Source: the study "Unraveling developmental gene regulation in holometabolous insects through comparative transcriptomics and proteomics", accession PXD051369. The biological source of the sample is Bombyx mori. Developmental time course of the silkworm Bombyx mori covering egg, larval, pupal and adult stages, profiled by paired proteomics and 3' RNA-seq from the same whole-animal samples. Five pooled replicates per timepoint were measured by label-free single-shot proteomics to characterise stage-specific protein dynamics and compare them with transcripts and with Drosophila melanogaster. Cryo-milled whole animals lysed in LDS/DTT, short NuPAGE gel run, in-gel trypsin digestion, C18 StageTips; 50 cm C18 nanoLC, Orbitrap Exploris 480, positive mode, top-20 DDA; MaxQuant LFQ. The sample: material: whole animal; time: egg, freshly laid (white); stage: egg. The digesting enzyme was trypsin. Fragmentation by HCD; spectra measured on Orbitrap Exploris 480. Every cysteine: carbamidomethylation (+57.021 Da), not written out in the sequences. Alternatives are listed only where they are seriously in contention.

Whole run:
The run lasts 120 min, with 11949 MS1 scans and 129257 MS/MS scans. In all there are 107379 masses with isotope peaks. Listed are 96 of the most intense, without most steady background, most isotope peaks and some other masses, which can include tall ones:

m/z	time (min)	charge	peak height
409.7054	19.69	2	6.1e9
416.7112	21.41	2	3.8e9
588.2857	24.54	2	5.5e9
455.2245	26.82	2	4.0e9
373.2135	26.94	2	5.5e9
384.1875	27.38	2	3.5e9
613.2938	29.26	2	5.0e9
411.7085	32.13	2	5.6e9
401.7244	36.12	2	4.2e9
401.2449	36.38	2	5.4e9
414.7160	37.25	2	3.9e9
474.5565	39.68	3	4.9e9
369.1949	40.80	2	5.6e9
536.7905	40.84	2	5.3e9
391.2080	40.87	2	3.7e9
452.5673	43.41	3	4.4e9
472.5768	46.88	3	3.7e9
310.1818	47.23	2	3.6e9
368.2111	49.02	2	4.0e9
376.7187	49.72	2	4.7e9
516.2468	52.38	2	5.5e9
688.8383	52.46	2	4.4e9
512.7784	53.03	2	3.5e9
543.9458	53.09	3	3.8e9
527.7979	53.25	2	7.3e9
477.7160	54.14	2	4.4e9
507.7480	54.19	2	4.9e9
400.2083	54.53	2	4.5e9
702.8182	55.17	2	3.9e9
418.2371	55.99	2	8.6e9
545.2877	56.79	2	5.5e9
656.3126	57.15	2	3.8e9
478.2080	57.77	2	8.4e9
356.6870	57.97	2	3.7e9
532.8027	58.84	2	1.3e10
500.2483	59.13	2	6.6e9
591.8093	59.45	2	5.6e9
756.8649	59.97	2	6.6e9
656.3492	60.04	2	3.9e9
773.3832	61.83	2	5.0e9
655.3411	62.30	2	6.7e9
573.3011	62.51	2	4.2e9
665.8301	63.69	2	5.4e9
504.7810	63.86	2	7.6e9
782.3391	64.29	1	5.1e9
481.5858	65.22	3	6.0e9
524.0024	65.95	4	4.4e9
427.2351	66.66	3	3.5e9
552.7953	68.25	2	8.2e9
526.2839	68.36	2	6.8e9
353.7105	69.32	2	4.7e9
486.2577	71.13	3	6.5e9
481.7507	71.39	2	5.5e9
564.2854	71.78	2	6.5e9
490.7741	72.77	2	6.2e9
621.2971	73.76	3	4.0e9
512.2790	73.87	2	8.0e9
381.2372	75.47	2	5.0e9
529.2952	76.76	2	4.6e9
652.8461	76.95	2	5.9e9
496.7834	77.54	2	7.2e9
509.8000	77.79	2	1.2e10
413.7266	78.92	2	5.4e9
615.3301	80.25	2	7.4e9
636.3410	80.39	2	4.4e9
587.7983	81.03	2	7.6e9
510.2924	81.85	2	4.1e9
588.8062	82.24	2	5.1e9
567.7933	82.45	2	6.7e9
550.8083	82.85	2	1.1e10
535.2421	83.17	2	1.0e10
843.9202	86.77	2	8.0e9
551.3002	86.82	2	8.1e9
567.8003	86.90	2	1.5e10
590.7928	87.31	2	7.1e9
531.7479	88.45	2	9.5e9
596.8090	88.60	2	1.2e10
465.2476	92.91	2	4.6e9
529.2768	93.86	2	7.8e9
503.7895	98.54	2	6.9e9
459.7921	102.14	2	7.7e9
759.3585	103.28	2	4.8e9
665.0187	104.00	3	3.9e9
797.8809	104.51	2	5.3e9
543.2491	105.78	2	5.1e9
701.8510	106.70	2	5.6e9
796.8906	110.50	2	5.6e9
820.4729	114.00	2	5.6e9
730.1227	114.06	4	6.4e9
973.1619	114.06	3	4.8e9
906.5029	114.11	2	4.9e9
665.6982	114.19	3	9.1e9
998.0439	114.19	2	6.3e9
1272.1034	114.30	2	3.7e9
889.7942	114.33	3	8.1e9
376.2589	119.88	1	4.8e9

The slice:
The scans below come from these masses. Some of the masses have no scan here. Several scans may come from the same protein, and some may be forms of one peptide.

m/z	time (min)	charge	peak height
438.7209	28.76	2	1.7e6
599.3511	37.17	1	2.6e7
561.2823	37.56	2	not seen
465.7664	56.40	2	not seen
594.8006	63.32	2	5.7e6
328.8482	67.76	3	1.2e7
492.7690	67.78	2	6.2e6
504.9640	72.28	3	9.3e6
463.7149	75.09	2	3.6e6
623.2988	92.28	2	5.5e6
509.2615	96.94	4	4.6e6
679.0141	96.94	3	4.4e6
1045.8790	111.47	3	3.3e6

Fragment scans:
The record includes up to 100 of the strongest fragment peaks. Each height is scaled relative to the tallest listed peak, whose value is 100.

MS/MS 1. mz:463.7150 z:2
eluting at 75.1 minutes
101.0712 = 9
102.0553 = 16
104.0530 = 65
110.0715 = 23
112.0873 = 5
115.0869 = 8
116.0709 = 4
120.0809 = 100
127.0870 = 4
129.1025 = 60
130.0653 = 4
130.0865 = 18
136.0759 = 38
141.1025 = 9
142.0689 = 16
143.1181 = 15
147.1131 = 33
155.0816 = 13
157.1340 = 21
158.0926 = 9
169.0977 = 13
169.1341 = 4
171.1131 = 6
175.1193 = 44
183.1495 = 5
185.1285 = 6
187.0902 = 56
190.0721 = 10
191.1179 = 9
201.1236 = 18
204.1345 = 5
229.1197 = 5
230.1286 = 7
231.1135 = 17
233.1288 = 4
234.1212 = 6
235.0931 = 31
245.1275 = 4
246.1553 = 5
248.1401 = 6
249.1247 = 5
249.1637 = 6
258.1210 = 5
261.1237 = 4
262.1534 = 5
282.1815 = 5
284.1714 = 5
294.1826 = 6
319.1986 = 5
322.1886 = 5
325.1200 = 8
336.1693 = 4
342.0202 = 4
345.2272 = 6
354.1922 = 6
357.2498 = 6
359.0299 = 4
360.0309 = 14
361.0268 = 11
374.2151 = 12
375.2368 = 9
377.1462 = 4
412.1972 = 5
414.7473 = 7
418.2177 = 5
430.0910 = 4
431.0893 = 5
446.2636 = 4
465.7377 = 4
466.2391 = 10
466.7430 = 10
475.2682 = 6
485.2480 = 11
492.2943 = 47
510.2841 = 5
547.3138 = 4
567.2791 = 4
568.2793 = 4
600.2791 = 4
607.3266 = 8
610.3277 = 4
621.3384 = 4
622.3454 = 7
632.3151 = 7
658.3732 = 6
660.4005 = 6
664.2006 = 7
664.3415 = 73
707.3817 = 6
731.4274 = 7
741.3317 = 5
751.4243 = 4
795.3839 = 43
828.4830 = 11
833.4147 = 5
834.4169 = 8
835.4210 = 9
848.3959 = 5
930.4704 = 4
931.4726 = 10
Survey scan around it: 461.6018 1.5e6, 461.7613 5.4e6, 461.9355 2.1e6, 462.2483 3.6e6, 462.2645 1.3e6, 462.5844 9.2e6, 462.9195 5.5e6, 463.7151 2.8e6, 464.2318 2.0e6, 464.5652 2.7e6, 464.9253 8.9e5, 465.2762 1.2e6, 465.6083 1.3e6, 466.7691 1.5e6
Peptide: MMGDFGLR - almost certain
Protein: ATP-binding cassette sub-family E member 1 (692455, A0A8R2GBX1)
Peaks accounted for: 104.0530 [M immonium] | 112.0873 [R-NH3 immonium] | 120.0809 [F immonium] | 158.0926 [y1-NH3] | 175.1193 [y1] | 235.0931 [a2] | 345.2272 [y3] | 377.1462 [int. GDFG] | 475.2682 [y4-NH3] | 492.2943 [y4] | 607.3266 [y5] | 664.3415 [y6] | 795.3839 [y7]

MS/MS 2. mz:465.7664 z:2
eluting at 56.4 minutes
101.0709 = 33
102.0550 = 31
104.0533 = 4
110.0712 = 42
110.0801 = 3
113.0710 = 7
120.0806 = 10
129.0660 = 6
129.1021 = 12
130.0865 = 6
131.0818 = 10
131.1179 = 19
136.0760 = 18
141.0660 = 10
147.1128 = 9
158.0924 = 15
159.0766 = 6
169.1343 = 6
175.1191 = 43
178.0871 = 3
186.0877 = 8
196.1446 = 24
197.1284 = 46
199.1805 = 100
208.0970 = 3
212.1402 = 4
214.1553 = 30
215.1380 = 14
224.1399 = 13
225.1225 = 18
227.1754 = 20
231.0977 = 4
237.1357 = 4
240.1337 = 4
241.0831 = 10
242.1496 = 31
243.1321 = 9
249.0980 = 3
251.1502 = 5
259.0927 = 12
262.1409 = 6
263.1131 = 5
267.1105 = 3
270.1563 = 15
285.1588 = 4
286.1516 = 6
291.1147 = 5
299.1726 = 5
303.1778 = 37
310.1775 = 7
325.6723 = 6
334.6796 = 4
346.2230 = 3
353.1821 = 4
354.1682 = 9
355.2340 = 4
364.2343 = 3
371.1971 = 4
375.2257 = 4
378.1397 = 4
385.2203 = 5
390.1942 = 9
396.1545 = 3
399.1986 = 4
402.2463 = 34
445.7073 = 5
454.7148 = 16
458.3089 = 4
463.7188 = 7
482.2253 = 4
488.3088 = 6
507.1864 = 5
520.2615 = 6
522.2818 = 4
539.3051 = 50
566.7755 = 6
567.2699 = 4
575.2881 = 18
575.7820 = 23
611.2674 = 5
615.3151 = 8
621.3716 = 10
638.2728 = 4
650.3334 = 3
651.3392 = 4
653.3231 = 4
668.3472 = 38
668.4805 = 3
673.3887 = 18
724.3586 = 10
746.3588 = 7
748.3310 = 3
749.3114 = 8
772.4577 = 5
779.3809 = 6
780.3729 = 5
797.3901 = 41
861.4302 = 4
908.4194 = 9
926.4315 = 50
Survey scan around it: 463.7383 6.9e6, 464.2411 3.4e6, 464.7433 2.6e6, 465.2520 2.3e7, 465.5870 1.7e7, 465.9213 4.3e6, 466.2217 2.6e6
Peptide: GTVGQLLDK - highly likely
Protein: ATP-binding cassette sub-family E member 1 (692455, A0A8R2GBX1)
Peaks accounted for: 101.0709 [Q immonium] | 129.1021 [y1-H2O] | 130.0865 [y1-NH3] | 131.0818 [a2] | 141.0660 [b2-H2O] | 147.1128 [y1] | 159.0766 [b2] | 240.1337 [b3-H2O] | 262.1409 [y2] | 375.2257 [y3] | 488.3088 [y4] | 673.3887 [y6] | 772.4577 [y7]
Likely also present: LLQLEEEHVQR [z=3] - 175.1191 [y1] | 227.1754 [b2] | 303.1778 [y2] | 355.2340 [b3] | 402.2463 [y3] | 539.3051 [y4] | 668.3472 [y5] | 797.3901 [y6] | 926.4315 [y7]

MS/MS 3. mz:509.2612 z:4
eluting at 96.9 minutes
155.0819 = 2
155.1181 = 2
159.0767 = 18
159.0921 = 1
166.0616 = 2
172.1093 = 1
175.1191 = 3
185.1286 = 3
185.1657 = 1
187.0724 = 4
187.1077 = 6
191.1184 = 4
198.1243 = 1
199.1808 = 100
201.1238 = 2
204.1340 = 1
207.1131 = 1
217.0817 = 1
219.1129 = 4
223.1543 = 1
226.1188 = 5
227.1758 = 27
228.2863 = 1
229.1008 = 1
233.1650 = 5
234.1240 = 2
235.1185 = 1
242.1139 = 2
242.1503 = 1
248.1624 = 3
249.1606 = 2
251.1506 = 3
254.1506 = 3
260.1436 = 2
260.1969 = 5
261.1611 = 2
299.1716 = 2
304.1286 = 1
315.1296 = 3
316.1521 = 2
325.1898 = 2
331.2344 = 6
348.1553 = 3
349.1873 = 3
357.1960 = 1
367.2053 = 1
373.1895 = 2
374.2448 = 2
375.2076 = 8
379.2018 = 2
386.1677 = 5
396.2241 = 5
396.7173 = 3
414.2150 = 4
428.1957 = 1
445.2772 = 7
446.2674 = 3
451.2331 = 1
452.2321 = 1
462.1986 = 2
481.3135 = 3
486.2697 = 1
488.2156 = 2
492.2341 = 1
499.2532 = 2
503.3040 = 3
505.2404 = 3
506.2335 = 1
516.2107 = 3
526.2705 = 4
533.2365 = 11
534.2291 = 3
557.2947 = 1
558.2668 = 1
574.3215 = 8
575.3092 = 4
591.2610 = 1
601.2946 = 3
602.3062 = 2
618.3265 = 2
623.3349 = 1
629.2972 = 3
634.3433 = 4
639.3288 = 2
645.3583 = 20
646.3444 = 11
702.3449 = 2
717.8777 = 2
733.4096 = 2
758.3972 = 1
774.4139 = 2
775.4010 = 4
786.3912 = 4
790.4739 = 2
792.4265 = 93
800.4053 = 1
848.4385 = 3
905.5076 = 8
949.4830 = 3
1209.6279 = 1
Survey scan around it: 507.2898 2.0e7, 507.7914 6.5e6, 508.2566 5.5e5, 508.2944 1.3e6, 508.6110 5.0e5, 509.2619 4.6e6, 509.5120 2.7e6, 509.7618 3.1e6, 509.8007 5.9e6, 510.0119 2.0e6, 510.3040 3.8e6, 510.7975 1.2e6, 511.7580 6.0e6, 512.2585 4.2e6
Peptide: DAYIHPQFLTDVMKPMK - highly likely
Protein: ATP-binding cassette sub-family E member 1 (692455, A0A8R2GBX1)
Peaks accounted for: 159.0767 [a2] | 187.0724 [b2] | 260.1436 [y2-H2O] | 357.1960 [y3-H2O] | 367.2053 [y6++] | 375.2076 [y3] | 486.2697 [y4-NH3] | 503.3040 [y4] | 634.3433 [y5] | 717.8777 [y12++] | 733.4096 [y6] | 848.4385 [y7] | 949.4830 [y8] | 1209.6279 [y10]
Likely also present: LIFAENAIK [z=2] - 227.1758 [b2] | 260.1969 [y2] | 331.2344 [y3] | 374.2448 [b3] | 445.2772 [y4] | 574.3215 [b5] | 645.3583 [y6] | 792.4265 [y7] | 905.5076 [y8]

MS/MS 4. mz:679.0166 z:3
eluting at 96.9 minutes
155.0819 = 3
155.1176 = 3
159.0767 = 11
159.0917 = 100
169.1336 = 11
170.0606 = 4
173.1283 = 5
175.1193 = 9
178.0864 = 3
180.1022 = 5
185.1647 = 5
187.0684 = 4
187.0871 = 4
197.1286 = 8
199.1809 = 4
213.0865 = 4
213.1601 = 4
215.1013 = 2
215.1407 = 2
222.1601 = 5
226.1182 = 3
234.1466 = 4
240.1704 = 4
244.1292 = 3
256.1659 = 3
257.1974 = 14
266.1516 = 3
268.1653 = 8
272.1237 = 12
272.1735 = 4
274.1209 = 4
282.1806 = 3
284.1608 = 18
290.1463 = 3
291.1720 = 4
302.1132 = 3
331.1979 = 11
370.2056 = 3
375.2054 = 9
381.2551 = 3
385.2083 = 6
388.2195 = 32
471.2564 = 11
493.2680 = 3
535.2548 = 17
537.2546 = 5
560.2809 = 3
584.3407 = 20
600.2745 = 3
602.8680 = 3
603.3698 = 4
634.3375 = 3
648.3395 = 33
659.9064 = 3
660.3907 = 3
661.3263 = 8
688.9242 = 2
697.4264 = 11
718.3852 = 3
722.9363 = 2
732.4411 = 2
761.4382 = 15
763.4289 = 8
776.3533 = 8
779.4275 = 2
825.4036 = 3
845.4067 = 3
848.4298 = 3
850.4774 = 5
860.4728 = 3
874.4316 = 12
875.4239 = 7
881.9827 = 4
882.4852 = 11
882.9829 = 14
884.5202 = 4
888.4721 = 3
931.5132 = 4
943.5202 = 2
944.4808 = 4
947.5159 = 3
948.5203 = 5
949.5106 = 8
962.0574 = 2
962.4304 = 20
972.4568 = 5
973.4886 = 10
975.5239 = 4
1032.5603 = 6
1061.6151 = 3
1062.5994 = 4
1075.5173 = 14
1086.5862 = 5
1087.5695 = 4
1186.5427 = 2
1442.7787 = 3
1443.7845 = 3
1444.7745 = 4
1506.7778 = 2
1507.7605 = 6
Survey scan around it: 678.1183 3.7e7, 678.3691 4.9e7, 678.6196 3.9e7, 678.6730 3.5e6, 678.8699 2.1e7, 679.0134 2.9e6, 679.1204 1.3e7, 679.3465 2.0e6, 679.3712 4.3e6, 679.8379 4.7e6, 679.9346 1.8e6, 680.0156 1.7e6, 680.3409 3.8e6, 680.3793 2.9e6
Peptide: DAYIHPQFLTDVMKPMK via the M+1 peak - about even
Protein: ATP-binding cassette sub-family E member 1 (692455, A0A8R2GBX1), if the peptide is right
Peaks accounted for: 159.0767 [a2] | 187.0684 [b2] | 375.2054 [y3] | 600.2745 [b5] | 634.3375 [y5] | 848.4298 [y7] | 972.4568 [b8]

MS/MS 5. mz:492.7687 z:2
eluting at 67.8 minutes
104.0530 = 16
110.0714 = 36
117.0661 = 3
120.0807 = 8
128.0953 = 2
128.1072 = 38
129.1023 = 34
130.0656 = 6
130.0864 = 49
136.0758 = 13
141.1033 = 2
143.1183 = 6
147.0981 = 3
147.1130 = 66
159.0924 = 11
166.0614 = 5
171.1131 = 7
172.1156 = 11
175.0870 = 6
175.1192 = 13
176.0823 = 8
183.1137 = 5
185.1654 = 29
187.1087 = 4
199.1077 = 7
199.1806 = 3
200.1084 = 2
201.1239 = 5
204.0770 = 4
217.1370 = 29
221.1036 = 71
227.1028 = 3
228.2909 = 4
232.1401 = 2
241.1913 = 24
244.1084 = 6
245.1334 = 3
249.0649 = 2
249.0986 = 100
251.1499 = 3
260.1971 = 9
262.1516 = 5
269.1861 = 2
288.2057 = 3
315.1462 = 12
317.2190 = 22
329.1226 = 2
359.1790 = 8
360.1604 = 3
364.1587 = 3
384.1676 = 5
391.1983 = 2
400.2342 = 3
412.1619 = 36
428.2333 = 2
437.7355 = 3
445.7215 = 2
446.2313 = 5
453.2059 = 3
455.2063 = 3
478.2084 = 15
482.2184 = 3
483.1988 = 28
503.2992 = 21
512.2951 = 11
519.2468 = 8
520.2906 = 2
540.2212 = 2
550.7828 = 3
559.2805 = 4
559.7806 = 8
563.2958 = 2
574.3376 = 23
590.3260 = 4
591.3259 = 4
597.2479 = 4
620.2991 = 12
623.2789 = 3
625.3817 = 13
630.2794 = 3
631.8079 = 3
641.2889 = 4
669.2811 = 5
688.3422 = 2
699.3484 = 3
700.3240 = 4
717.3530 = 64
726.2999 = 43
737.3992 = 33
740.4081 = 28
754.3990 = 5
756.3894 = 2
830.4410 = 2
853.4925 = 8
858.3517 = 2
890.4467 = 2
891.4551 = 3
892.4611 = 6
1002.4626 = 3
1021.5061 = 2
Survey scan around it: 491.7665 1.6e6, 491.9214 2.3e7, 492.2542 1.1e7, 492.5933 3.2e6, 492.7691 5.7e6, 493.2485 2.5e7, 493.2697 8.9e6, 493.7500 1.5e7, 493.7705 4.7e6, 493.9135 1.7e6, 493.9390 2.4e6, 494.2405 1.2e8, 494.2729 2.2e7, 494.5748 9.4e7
Peptide: MLDLSHIR - highly likely
Protein: ATP-binding cassette sub-family E member 1 (692455, A0A8R2GBX1)
Peaks accounted for: 104.0530 [M immonium] | 110.0714 [H immonium] | 175.1192 [y1] | 217.1370 [a2] | 245.1334 [b2] | 288.2057 [y2] | 360.1604 [b3] | 512.2951 [y4] | 625.3817 [y5] | 740.4081 [y6] | 853.4925 [y7]

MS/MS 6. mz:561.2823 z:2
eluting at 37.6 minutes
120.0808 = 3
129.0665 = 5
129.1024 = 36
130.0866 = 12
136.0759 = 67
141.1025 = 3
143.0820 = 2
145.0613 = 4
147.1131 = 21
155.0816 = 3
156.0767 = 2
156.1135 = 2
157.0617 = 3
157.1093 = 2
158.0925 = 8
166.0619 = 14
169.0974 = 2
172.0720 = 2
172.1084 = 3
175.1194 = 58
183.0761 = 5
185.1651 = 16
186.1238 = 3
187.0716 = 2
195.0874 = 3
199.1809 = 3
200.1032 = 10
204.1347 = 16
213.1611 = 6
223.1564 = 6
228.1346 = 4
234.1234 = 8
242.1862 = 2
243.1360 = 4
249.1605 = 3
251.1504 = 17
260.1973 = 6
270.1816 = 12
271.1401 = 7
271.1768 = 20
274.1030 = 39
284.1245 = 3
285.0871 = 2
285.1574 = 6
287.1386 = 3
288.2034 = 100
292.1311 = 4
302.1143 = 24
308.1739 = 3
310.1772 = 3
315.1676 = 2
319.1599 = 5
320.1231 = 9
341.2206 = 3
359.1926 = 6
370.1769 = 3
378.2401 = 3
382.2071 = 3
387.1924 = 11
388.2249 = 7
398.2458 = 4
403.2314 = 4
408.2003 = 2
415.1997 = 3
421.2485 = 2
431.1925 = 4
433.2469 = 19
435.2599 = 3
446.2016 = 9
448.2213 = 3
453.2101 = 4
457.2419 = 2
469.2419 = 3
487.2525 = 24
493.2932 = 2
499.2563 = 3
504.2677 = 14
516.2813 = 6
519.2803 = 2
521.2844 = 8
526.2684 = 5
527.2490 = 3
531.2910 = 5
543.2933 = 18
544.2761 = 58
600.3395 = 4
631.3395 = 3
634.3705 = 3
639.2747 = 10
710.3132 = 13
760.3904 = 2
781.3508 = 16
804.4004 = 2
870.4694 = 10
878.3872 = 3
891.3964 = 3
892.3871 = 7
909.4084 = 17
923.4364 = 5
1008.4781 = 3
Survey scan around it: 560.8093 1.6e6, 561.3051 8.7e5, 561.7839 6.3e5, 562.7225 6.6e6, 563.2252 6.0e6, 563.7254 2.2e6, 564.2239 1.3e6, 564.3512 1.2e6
Peptide: IVQAAGEYDR - almost certain
Protein: AAA+ ATPase domain-containing protein (A0A8R2AKX3)
Peaks accounted for: 136.0759 [Y immonium] | 157.1093 [y1-H2O] | 158.0925 [y1-NH3] | 175.1194 [y1] | 185.1651 [a2] | 200.1032 [int. AAG] | 213.1611 [b2] | 271.1401 [int. QAA] | 341.2206 [b3] | 446.2016 [y8-H2O++] | 453.2101 [y3] | 639.2747 [y5] | 710.3132 [y6] | 781.3508 [y7] | 891.3964 [y8-H2O] | 892.3871 [y8-NH3] | 909.4084 [y8] | 1008.4781 [y9]
Likely also present: IHGNVLPADGK [z=2] - 147.1131 [y1] | 204.1347 [y2] | 251.1504 [b2] | 308.1739 [b3] | 319.1599 [y3] | 487.2525 [y5] | 521.2844 [b5] | 600.3395 [y6] | 634.3705 [b6] | 870.4694 [y9]

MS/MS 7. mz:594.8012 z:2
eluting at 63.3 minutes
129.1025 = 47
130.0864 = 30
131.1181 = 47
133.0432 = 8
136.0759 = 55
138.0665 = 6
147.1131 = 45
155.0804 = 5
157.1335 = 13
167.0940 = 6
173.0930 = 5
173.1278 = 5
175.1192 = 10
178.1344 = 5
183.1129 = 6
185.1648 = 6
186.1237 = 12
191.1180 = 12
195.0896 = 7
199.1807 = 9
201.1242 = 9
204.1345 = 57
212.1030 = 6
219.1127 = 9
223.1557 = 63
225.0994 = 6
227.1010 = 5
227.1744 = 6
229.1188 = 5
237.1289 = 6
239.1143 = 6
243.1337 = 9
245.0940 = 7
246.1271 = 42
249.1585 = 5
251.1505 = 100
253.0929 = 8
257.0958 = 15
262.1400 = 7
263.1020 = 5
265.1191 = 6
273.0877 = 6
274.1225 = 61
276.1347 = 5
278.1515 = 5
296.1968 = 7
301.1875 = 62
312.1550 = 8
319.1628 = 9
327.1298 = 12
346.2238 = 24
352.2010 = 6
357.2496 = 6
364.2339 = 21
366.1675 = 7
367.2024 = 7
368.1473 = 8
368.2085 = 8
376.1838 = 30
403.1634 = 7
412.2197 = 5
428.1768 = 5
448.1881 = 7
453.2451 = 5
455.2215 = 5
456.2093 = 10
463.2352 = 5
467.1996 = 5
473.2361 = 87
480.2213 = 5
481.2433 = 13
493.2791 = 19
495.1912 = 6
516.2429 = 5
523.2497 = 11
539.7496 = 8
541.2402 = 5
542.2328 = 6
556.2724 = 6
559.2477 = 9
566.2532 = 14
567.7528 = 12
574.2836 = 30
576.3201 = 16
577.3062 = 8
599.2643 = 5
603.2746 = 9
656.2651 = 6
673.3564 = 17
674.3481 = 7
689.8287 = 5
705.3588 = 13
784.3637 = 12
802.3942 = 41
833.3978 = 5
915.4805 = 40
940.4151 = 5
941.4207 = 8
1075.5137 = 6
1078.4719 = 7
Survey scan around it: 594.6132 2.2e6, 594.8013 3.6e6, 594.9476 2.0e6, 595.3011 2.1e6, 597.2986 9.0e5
Peptide: LCIEVTPNDK - almost certain
Protein: ATP-binding cassette sub-family E member 1 (692455, A0A8R2GBX1)
Peaks accounted for: 129.1025 [y1-H2O] | 130.0864 [y1-NH3] | 133.0432 [C(cam) immonium] | 147.1131 [y1] | 246.1271 [a2] | 262.1400 [y2] | 274.1225 [b2] | 327.1298 [int. PND] | 376.1838 [y3] | 403.1634 [int. CIE] | 412.2197 [int. VTPN] | 428.1768 [int. TPND] | 455.2215 [y4-H2O] | 456.2093 [y4-NH3] | 473.2361 [y4] | 556.2724 [y5-H2O] | 574.2836 [y5] | 673.3564 [y6] | 802.3942 [y7] | 915.4805 [y8] | 1075.5137 [y9]

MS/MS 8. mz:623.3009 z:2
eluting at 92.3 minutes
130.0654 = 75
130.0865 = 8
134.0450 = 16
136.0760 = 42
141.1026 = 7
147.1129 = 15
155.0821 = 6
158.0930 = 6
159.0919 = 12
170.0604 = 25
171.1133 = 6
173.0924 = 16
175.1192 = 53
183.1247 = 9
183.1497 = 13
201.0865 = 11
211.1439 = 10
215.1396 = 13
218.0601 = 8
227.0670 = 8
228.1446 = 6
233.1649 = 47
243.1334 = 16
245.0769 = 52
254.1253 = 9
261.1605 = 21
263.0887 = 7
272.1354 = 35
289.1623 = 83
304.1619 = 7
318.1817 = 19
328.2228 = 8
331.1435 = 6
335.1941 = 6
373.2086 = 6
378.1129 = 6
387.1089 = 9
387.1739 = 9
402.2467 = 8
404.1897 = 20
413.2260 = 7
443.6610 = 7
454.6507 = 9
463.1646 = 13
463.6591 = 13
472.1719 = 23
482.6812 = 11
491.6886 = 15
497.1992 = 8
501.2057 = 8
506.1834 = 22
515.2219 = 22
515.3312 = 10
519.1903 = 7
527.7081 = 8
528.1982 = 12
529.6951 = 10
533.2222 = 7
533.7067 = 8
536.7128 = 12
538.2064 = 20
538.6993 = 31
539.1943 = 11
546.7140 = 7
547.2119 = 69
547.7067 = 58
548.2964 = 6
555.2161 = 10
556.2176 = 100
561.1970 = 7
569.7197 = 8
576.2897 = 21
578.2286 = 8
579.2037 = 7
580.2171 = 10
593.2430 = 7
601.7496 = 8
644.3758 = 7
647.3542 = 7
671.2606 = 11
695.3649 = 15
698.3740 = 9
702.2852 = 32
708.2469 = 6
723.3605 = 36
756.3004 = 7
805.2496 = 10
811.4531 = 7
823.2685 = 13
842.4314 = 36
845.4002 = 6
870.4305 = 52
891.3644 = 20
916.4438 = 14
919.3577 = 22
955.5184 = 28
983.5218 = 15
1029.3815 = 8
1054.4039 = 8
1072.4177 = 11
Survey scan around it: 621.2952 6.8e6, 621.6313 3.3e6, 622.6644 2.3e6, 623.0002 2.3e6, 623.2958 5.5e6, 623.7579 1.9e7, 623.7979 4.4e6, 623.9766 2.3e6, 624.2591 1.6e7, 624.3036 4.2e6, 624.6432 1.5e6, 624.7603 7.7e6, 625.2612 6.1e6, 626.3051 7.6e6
Peptide: RAGQYFFLED - highly likely
Protein: ATP-binding cassette sub-family E member 1 (692455, A0A8R2GBX1)
Peaks accounted for: 134.0450 [y1] | 136.0760 [Y immonium] | 228.1446 [b2] | 245.0769 [y2-H2O] | 263.0887 [y2] | 413.2260 [b4] | 548.2964 [a5] | 576.2897 [b5] | 695.3649 [a6] | 723.3605 [b6] | 842.4314 [a7] | 870.4305 [b7] | 955.5184 [a8] | 983.5218 [b8]

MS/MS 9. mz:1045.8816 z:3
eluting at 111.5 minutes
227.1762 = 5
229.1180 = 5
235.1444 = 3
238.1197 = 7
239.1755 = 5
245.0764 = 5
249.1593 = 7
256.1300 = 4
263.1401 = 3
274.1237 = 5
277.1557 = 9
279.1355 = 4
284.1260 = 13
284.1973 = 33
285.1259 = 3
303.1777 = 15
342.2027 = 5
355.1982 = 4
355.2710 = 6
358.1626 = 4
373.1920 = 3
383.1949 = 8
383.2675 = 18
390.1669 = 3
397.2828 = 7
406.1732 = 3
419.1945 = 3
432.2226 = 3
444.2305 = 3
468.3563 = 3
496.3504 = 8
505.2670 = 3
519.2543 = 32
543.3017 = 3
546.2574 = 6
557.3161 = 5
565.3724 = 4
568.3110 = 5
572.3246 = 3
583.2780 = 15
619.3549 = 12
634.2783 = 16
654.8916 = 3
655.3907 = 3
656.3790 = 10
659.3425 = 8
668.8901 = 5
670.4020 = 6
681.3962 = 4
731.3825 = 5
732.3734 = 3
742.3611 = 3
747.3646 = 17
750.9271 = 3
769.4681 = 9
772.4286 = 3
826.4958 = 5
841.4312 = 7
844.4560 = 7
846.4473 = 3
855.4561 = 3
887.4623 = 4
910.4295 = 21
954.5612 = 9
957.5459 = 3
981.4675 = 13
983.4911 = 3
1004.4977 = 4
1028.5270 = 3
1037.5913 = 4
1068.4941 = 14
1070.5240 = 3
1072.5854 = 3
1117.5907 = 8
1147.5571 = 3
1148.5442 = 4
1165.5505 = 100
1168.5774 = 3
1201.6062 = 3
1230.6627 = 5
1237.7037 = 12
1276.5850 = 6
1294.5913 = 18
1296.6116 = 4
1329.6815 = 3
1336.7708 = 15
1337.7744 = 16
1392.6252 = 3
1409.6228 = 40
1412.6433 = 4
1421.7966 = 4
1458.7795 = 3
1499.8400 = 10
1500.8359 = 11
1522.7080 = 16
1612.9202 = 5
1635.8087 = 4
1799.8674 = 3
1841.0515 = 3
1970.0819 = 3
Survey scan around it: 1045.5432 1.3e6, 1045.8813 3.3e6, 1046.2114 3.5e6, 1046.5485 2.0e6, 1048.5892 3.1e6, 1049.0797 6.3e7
Peptide: VALVLCLGKPADVYLIDEPSAYLDSEQR via the M+1 peak - almost certain
Protein: ATP-binding cassette sub-family E member 1 (692455, A0A8R2GBX1)
Peaks accounted for: 227.1762 [int. LI] | 229.1180 [int. ID] | 235.1444 [int. VY-CO] | 238.1197 [int. PSA-H2O] | 245.0764 [int. DE] | 249.1593 [int. YL-CO] | 256.1300 [int. PSA] | 263.1401 [int. VY] | 274.1237 [int. LC] | 277.1557 [int. YL] | 284.1260 [int. PAD] | 284.1973 [b3] | 303.1777 [y2] | 342.2027 [int. LID] | 355.2710 [a4] | 358.1626 [int. IDE] | 373.1920 [int. VLC] | 383.1949 [int. PADV] | 383.2675 [b4] | 397.2828 [int. ALVL] | 419.1945 [int. PSAY] | 432.2226 [y3] | 444.2305 [int. LCLG] | 468.3563 [a5] | 496.3504 [b5] | 505.2670 [int. YLID] | 519.2543 [y4] | 546.2574 [int. PADVY] | 583.2780 [y10++] | 619.3549 [b12++] | 634.2783 [y5] | 656.3790 [b6] | 659.3425 [int. PADVYL] | 668.8901 [b13++] | 747.3646 [y6] | 769.4681 [b7] | 826.4958 [b8] | 910.4295 [y7] | 981.4675 [y8] | 1068.4941 [y9] | 1147.5571 [y10-H2O] | 1165.5505 [y10] | 1237.7037 [b12] | 1276.5850 [y11-H2O] | 1294.5913 [y11] | 1336.7708 [b13] | 1337.7744 [b13 iso1] | 1409.6228 [y12] | 1499.8400 [b14] | 1500.8359 [b14 iso1] | 1522.7080 [y13] | 1612.9202 [b15] | 1635.8087 [y14] | 1841.0515 [b17] | 1970.0819 [b18]

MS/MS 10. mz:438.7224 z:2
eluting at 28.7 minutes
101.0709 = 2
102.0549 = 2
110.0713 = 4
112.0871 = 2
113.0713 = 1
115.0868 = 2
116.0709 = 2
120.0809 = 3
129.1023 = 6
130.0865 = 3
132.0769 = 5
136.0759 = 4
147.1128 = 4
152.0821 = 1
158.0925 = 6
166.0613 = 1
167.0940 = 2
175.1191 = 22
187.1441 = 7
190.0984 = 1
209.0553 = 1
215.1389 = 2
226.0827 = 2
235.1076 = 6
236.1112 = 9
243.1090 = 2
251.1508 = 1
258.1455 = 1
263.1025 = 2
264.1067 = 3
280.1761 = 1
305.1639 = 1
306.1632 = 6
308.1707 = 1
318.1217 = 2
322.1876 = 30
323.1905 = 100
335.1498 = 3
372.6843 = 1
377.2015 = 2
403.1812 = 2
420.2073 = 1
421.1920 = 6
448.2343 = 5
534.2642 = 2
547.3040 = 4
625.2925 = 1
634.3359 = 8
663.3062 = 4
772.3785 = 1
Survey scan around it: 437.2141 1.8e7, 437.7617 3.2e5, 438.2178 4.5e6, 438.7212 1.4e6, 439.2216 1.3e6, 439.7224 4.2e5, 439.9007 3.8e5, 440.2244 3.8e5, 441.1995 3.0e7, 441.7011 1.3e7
Peptide: NQSVICR - almost certain
Protein: ATP-binding cassette sub-family E member 1 (692455, A0A8R2GBX1)
Peaks accounted for: 101.0709 [Q immonium] | 112.0871 [R-NH3 immonium] | 158.0925 [y1-NH3] | 175.1191 [y1] | 226.0827 [b2-NH3] | 243.1090 [b2] | 318.1217 [y2-NH3] | 335.1498 [y2] | 448.2343 [y3] | 547.3040 [y4] | 634.3359 [y5]

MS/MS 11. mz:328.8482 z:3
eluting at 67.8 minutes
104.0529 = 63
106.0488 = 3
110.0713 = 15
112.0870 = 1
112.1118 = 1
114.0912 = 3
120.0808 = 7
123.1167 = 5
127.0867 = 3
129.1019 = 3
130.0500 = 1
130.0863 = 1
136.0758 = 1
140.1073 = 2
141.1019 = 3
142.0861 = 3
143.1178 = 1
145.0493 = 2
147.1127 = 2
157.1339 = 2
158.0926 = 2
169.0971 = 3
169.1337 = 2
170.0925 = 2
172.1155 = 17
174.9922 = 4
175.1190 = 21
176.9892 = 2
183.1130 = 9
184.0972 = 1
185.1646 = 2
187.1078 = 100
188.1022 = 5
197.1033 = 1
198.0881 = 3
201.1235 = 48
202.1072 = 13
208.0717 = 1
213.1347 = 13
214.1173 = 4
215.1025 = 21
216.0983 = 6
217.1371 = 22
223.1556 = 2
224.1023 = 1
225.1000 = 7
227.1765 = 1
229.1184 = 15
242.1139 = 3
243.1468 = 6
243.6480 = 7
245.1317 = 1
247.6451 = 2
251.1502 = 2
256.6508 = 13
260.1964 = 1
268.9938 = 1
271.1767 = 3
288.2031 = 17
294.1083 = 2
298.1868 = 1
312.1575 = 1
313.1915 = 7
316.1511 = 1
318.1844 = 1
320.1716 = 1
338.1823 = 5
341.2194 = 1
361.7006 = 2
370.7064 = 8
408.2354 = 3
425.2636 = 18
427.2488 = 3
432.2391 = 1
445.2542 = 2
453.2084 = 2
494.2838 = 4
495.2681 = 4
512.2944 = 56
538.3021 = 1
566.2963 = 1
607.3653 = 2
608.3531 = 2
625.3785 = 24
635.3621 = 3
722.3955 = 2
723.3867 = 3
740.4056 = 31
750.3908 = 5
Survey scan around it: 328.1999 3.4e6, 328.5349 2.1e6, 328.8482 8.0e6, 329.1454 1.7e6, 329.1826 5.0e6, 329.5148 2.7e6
The same neutral mass as scan 5, in a different charge state and at about the same time. Shared peaks include scan 5's b2, y1, y2, y4, y5 and y6.
Peptide: MLDLSHIR - almost certain
Protein: ATP-binding cassette sub-family E member 1 (692455, A0A8R2GBX1)
Peaks accounted for: 104.0529 [M immonium] | 110.0713 [H immonium] | 112.0870 [R-NH3 immonium] | 158.0926 [y1-NH3] | 175.1190 [y1] | 183.1130 [int. LS-H2O] | 197.1033 [int. SH-CO] | 201.1235 [int. LS] | 213.1347 [y3++] | 217.1371 [a2] | 223.1556 [int. HI-CO] | 225.1000 [int. SH] | 229.1184 [int. LD] | 245.1317 [b2] | 247.6451 [y4-H2O++] | 251.1502 [int. HI] | 256.6508 [y4++] | 271.1767 [y2-NH3] | 288.2031 [y2] | 313.1915 [y5++] | 316.1511 [int. DLS] | 320.1716 [int. LSH-H2O] | 338.1823 [int. LSH] | 361.7006 [y6-H2O++] | 370.7064 [y6++] | 408.2354 [y3-NH3] | 425.2636 [y3] | 427.2488 [y7++] | 453.2084 [int. DLSH] | 494.2838 [y4-H2O] | 495.2681 [y4-NH3] | 512.2944 [y4] | 607.3653 [y5-H2O] | 608.3531 [y5-NH3] | 625.3785 [y5] | 722.3955 [y6-H2O] | 740.4056 [y6]

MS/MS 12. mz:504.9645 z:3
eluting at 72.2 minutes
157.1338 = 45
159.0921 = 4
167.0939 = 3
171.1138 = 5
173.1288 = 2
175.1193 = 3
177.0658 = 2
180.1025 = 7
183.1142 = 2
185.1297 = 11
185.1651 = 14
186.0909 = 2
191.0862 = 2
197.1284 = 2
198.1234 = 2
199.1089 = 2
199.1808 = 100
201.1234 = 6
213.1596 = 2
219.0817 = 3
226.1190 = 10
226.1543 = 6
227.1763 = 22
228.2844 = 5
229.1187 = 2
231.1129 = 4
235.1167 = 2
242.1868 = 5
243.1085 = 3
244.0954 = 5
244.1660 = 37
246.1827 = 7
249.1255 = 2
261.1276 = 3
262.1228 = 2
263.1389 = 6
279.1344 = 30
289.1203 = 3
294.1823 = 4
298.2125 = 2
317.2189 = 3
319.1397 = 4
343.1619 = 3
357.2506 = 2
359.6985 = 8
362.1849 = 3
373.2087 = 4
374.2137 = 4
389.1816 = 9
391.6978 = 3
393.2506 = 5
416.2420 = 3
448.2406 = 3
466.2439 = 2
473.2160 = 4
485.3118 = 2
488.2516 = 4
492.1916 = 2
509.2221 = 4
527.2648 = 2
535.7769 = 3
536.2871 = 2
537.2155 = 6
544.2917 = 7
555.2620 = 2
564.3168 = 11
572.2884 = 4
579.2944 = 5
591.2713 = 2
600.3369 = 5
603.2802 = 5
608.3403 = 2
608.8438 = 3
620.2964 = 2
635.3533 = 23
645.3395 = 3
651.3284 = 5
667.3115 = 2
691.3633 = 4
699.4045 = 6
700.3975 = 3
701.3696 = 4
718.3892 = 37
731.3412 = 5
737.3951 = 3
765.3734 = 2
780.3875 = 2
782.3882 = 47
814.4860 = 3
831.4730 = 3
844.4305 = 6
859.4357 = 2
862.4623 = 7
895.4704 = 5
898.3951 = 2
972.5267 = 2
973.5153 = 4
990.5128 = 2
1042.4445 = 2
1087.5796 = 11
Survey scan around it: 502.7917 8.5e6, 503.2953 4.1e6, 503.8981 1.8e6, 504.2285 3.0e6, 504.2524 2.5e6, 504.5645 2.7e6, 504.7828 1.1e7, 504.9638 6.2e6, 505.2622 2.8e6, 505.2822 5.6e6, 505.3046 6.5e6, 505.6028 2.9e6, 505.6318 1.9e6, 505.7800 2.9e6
Peptide: ALIKPQYVDQIPK - almost certain
Protein: ATP-binding cassette sub-family E member 1 (692455, A0A8R2GBX1)
Peaks accounted for: 157.1338 [a2] | 185.1297 [b2] | 226.1543 [y2-H2O] | 244.1660 [y2] | 298.2125 [b3] | 343.1619 [int. VDQ] | 357.2506 [y3] | 389.1816 [int. PQY] | 485.3118 [y4] | 488.2516 [int. PQYV] | 535.7769 [y9-NH3++] | 544.2917 [y9++] | 600.3369 [y5] | 603.2802 [int. PQYVD] | 608.3403 [y10++] | 608.8438 [y10++ iso1] | 699.4045 [y6] | 731.3412 [int. PQYVDQ] | 814.4860 [b7] | 862.4623 [y7] | 972.5267 [y8-H2O] | 973.5153 [y8-NH3] | 990.5128 [y8] | 1087.5796 [y9]

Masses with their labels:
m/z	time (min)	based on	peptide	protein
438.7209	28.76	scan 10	NQSVICR	ATP-binding cassette sub-family E member 1 (A0A8R2GBX1)
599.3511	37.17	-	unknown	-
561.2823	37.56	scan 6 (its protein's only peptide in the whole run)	IVQAAGEYDR	AAA+ ATPase domain-containing protein (A0A8R2AKX3) (rests on one peptide)
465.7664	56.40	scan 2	GTVGQLLDK	ATP-binding cassette sub-family E member 1 (A0A8R2GBX1)
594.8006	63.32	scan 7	LCIEVTPNDK	ATP-binding cassette sub-family E member 1 (A0A8R2GBX1)
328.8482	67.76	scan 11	MLDLSHIR	ATP-binding cassette sub-family E member 1 (A0A8R2GBX1)
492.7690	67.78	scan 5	MLDLSHIR	ATP-binding cassette sub-family E member 1 (A0A8R2GBX1)
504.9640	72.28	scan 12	ALIKPQYVDQIPK	ATP-binding cassette sub-family E member 1 (A0A8R2GBX1)
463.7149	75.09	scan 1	MMGDFGLR	ATP-binding cassette sub-family E member 1 (A0A8R2GBX1)
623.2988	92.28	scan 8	RAGQYFFLED	ATP-binding cassette sub-family E member 1 (A0A8R2GBX1)
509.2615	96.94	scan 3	DAYIHPQFLTDVMKPMK	ATP-binding cassette sub-family E member 1 (A0A8R2GBX1)
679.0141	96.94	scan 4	DAYIHPQFLTDVMKPMK via the M+1 peak (only a guess)	ATP-binding cassette sub-family E member 1 (A0A8R2GBX1), if the peptide is right
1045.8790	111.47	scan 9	VALVLCLGKPADVYLIDEPSAYLDSEQR via the M+1 peak	ATP-binding cassette sub-family E member 1 (A0A8R2GBX1)

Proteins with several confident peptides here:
- Scans 1, 2, 3, 5, 7, 8, 9, 10, 11 and 12: 9 peptides of ATP-binding cassette sub-family E member 1 (692455, A0A8R2GBX1). These scans cover residues 86-95, 215-227, 231-239, 245-259, 405-412, 484-500, 520-547 and 640-649 of its 649 residues. Scan 4 may belong here too.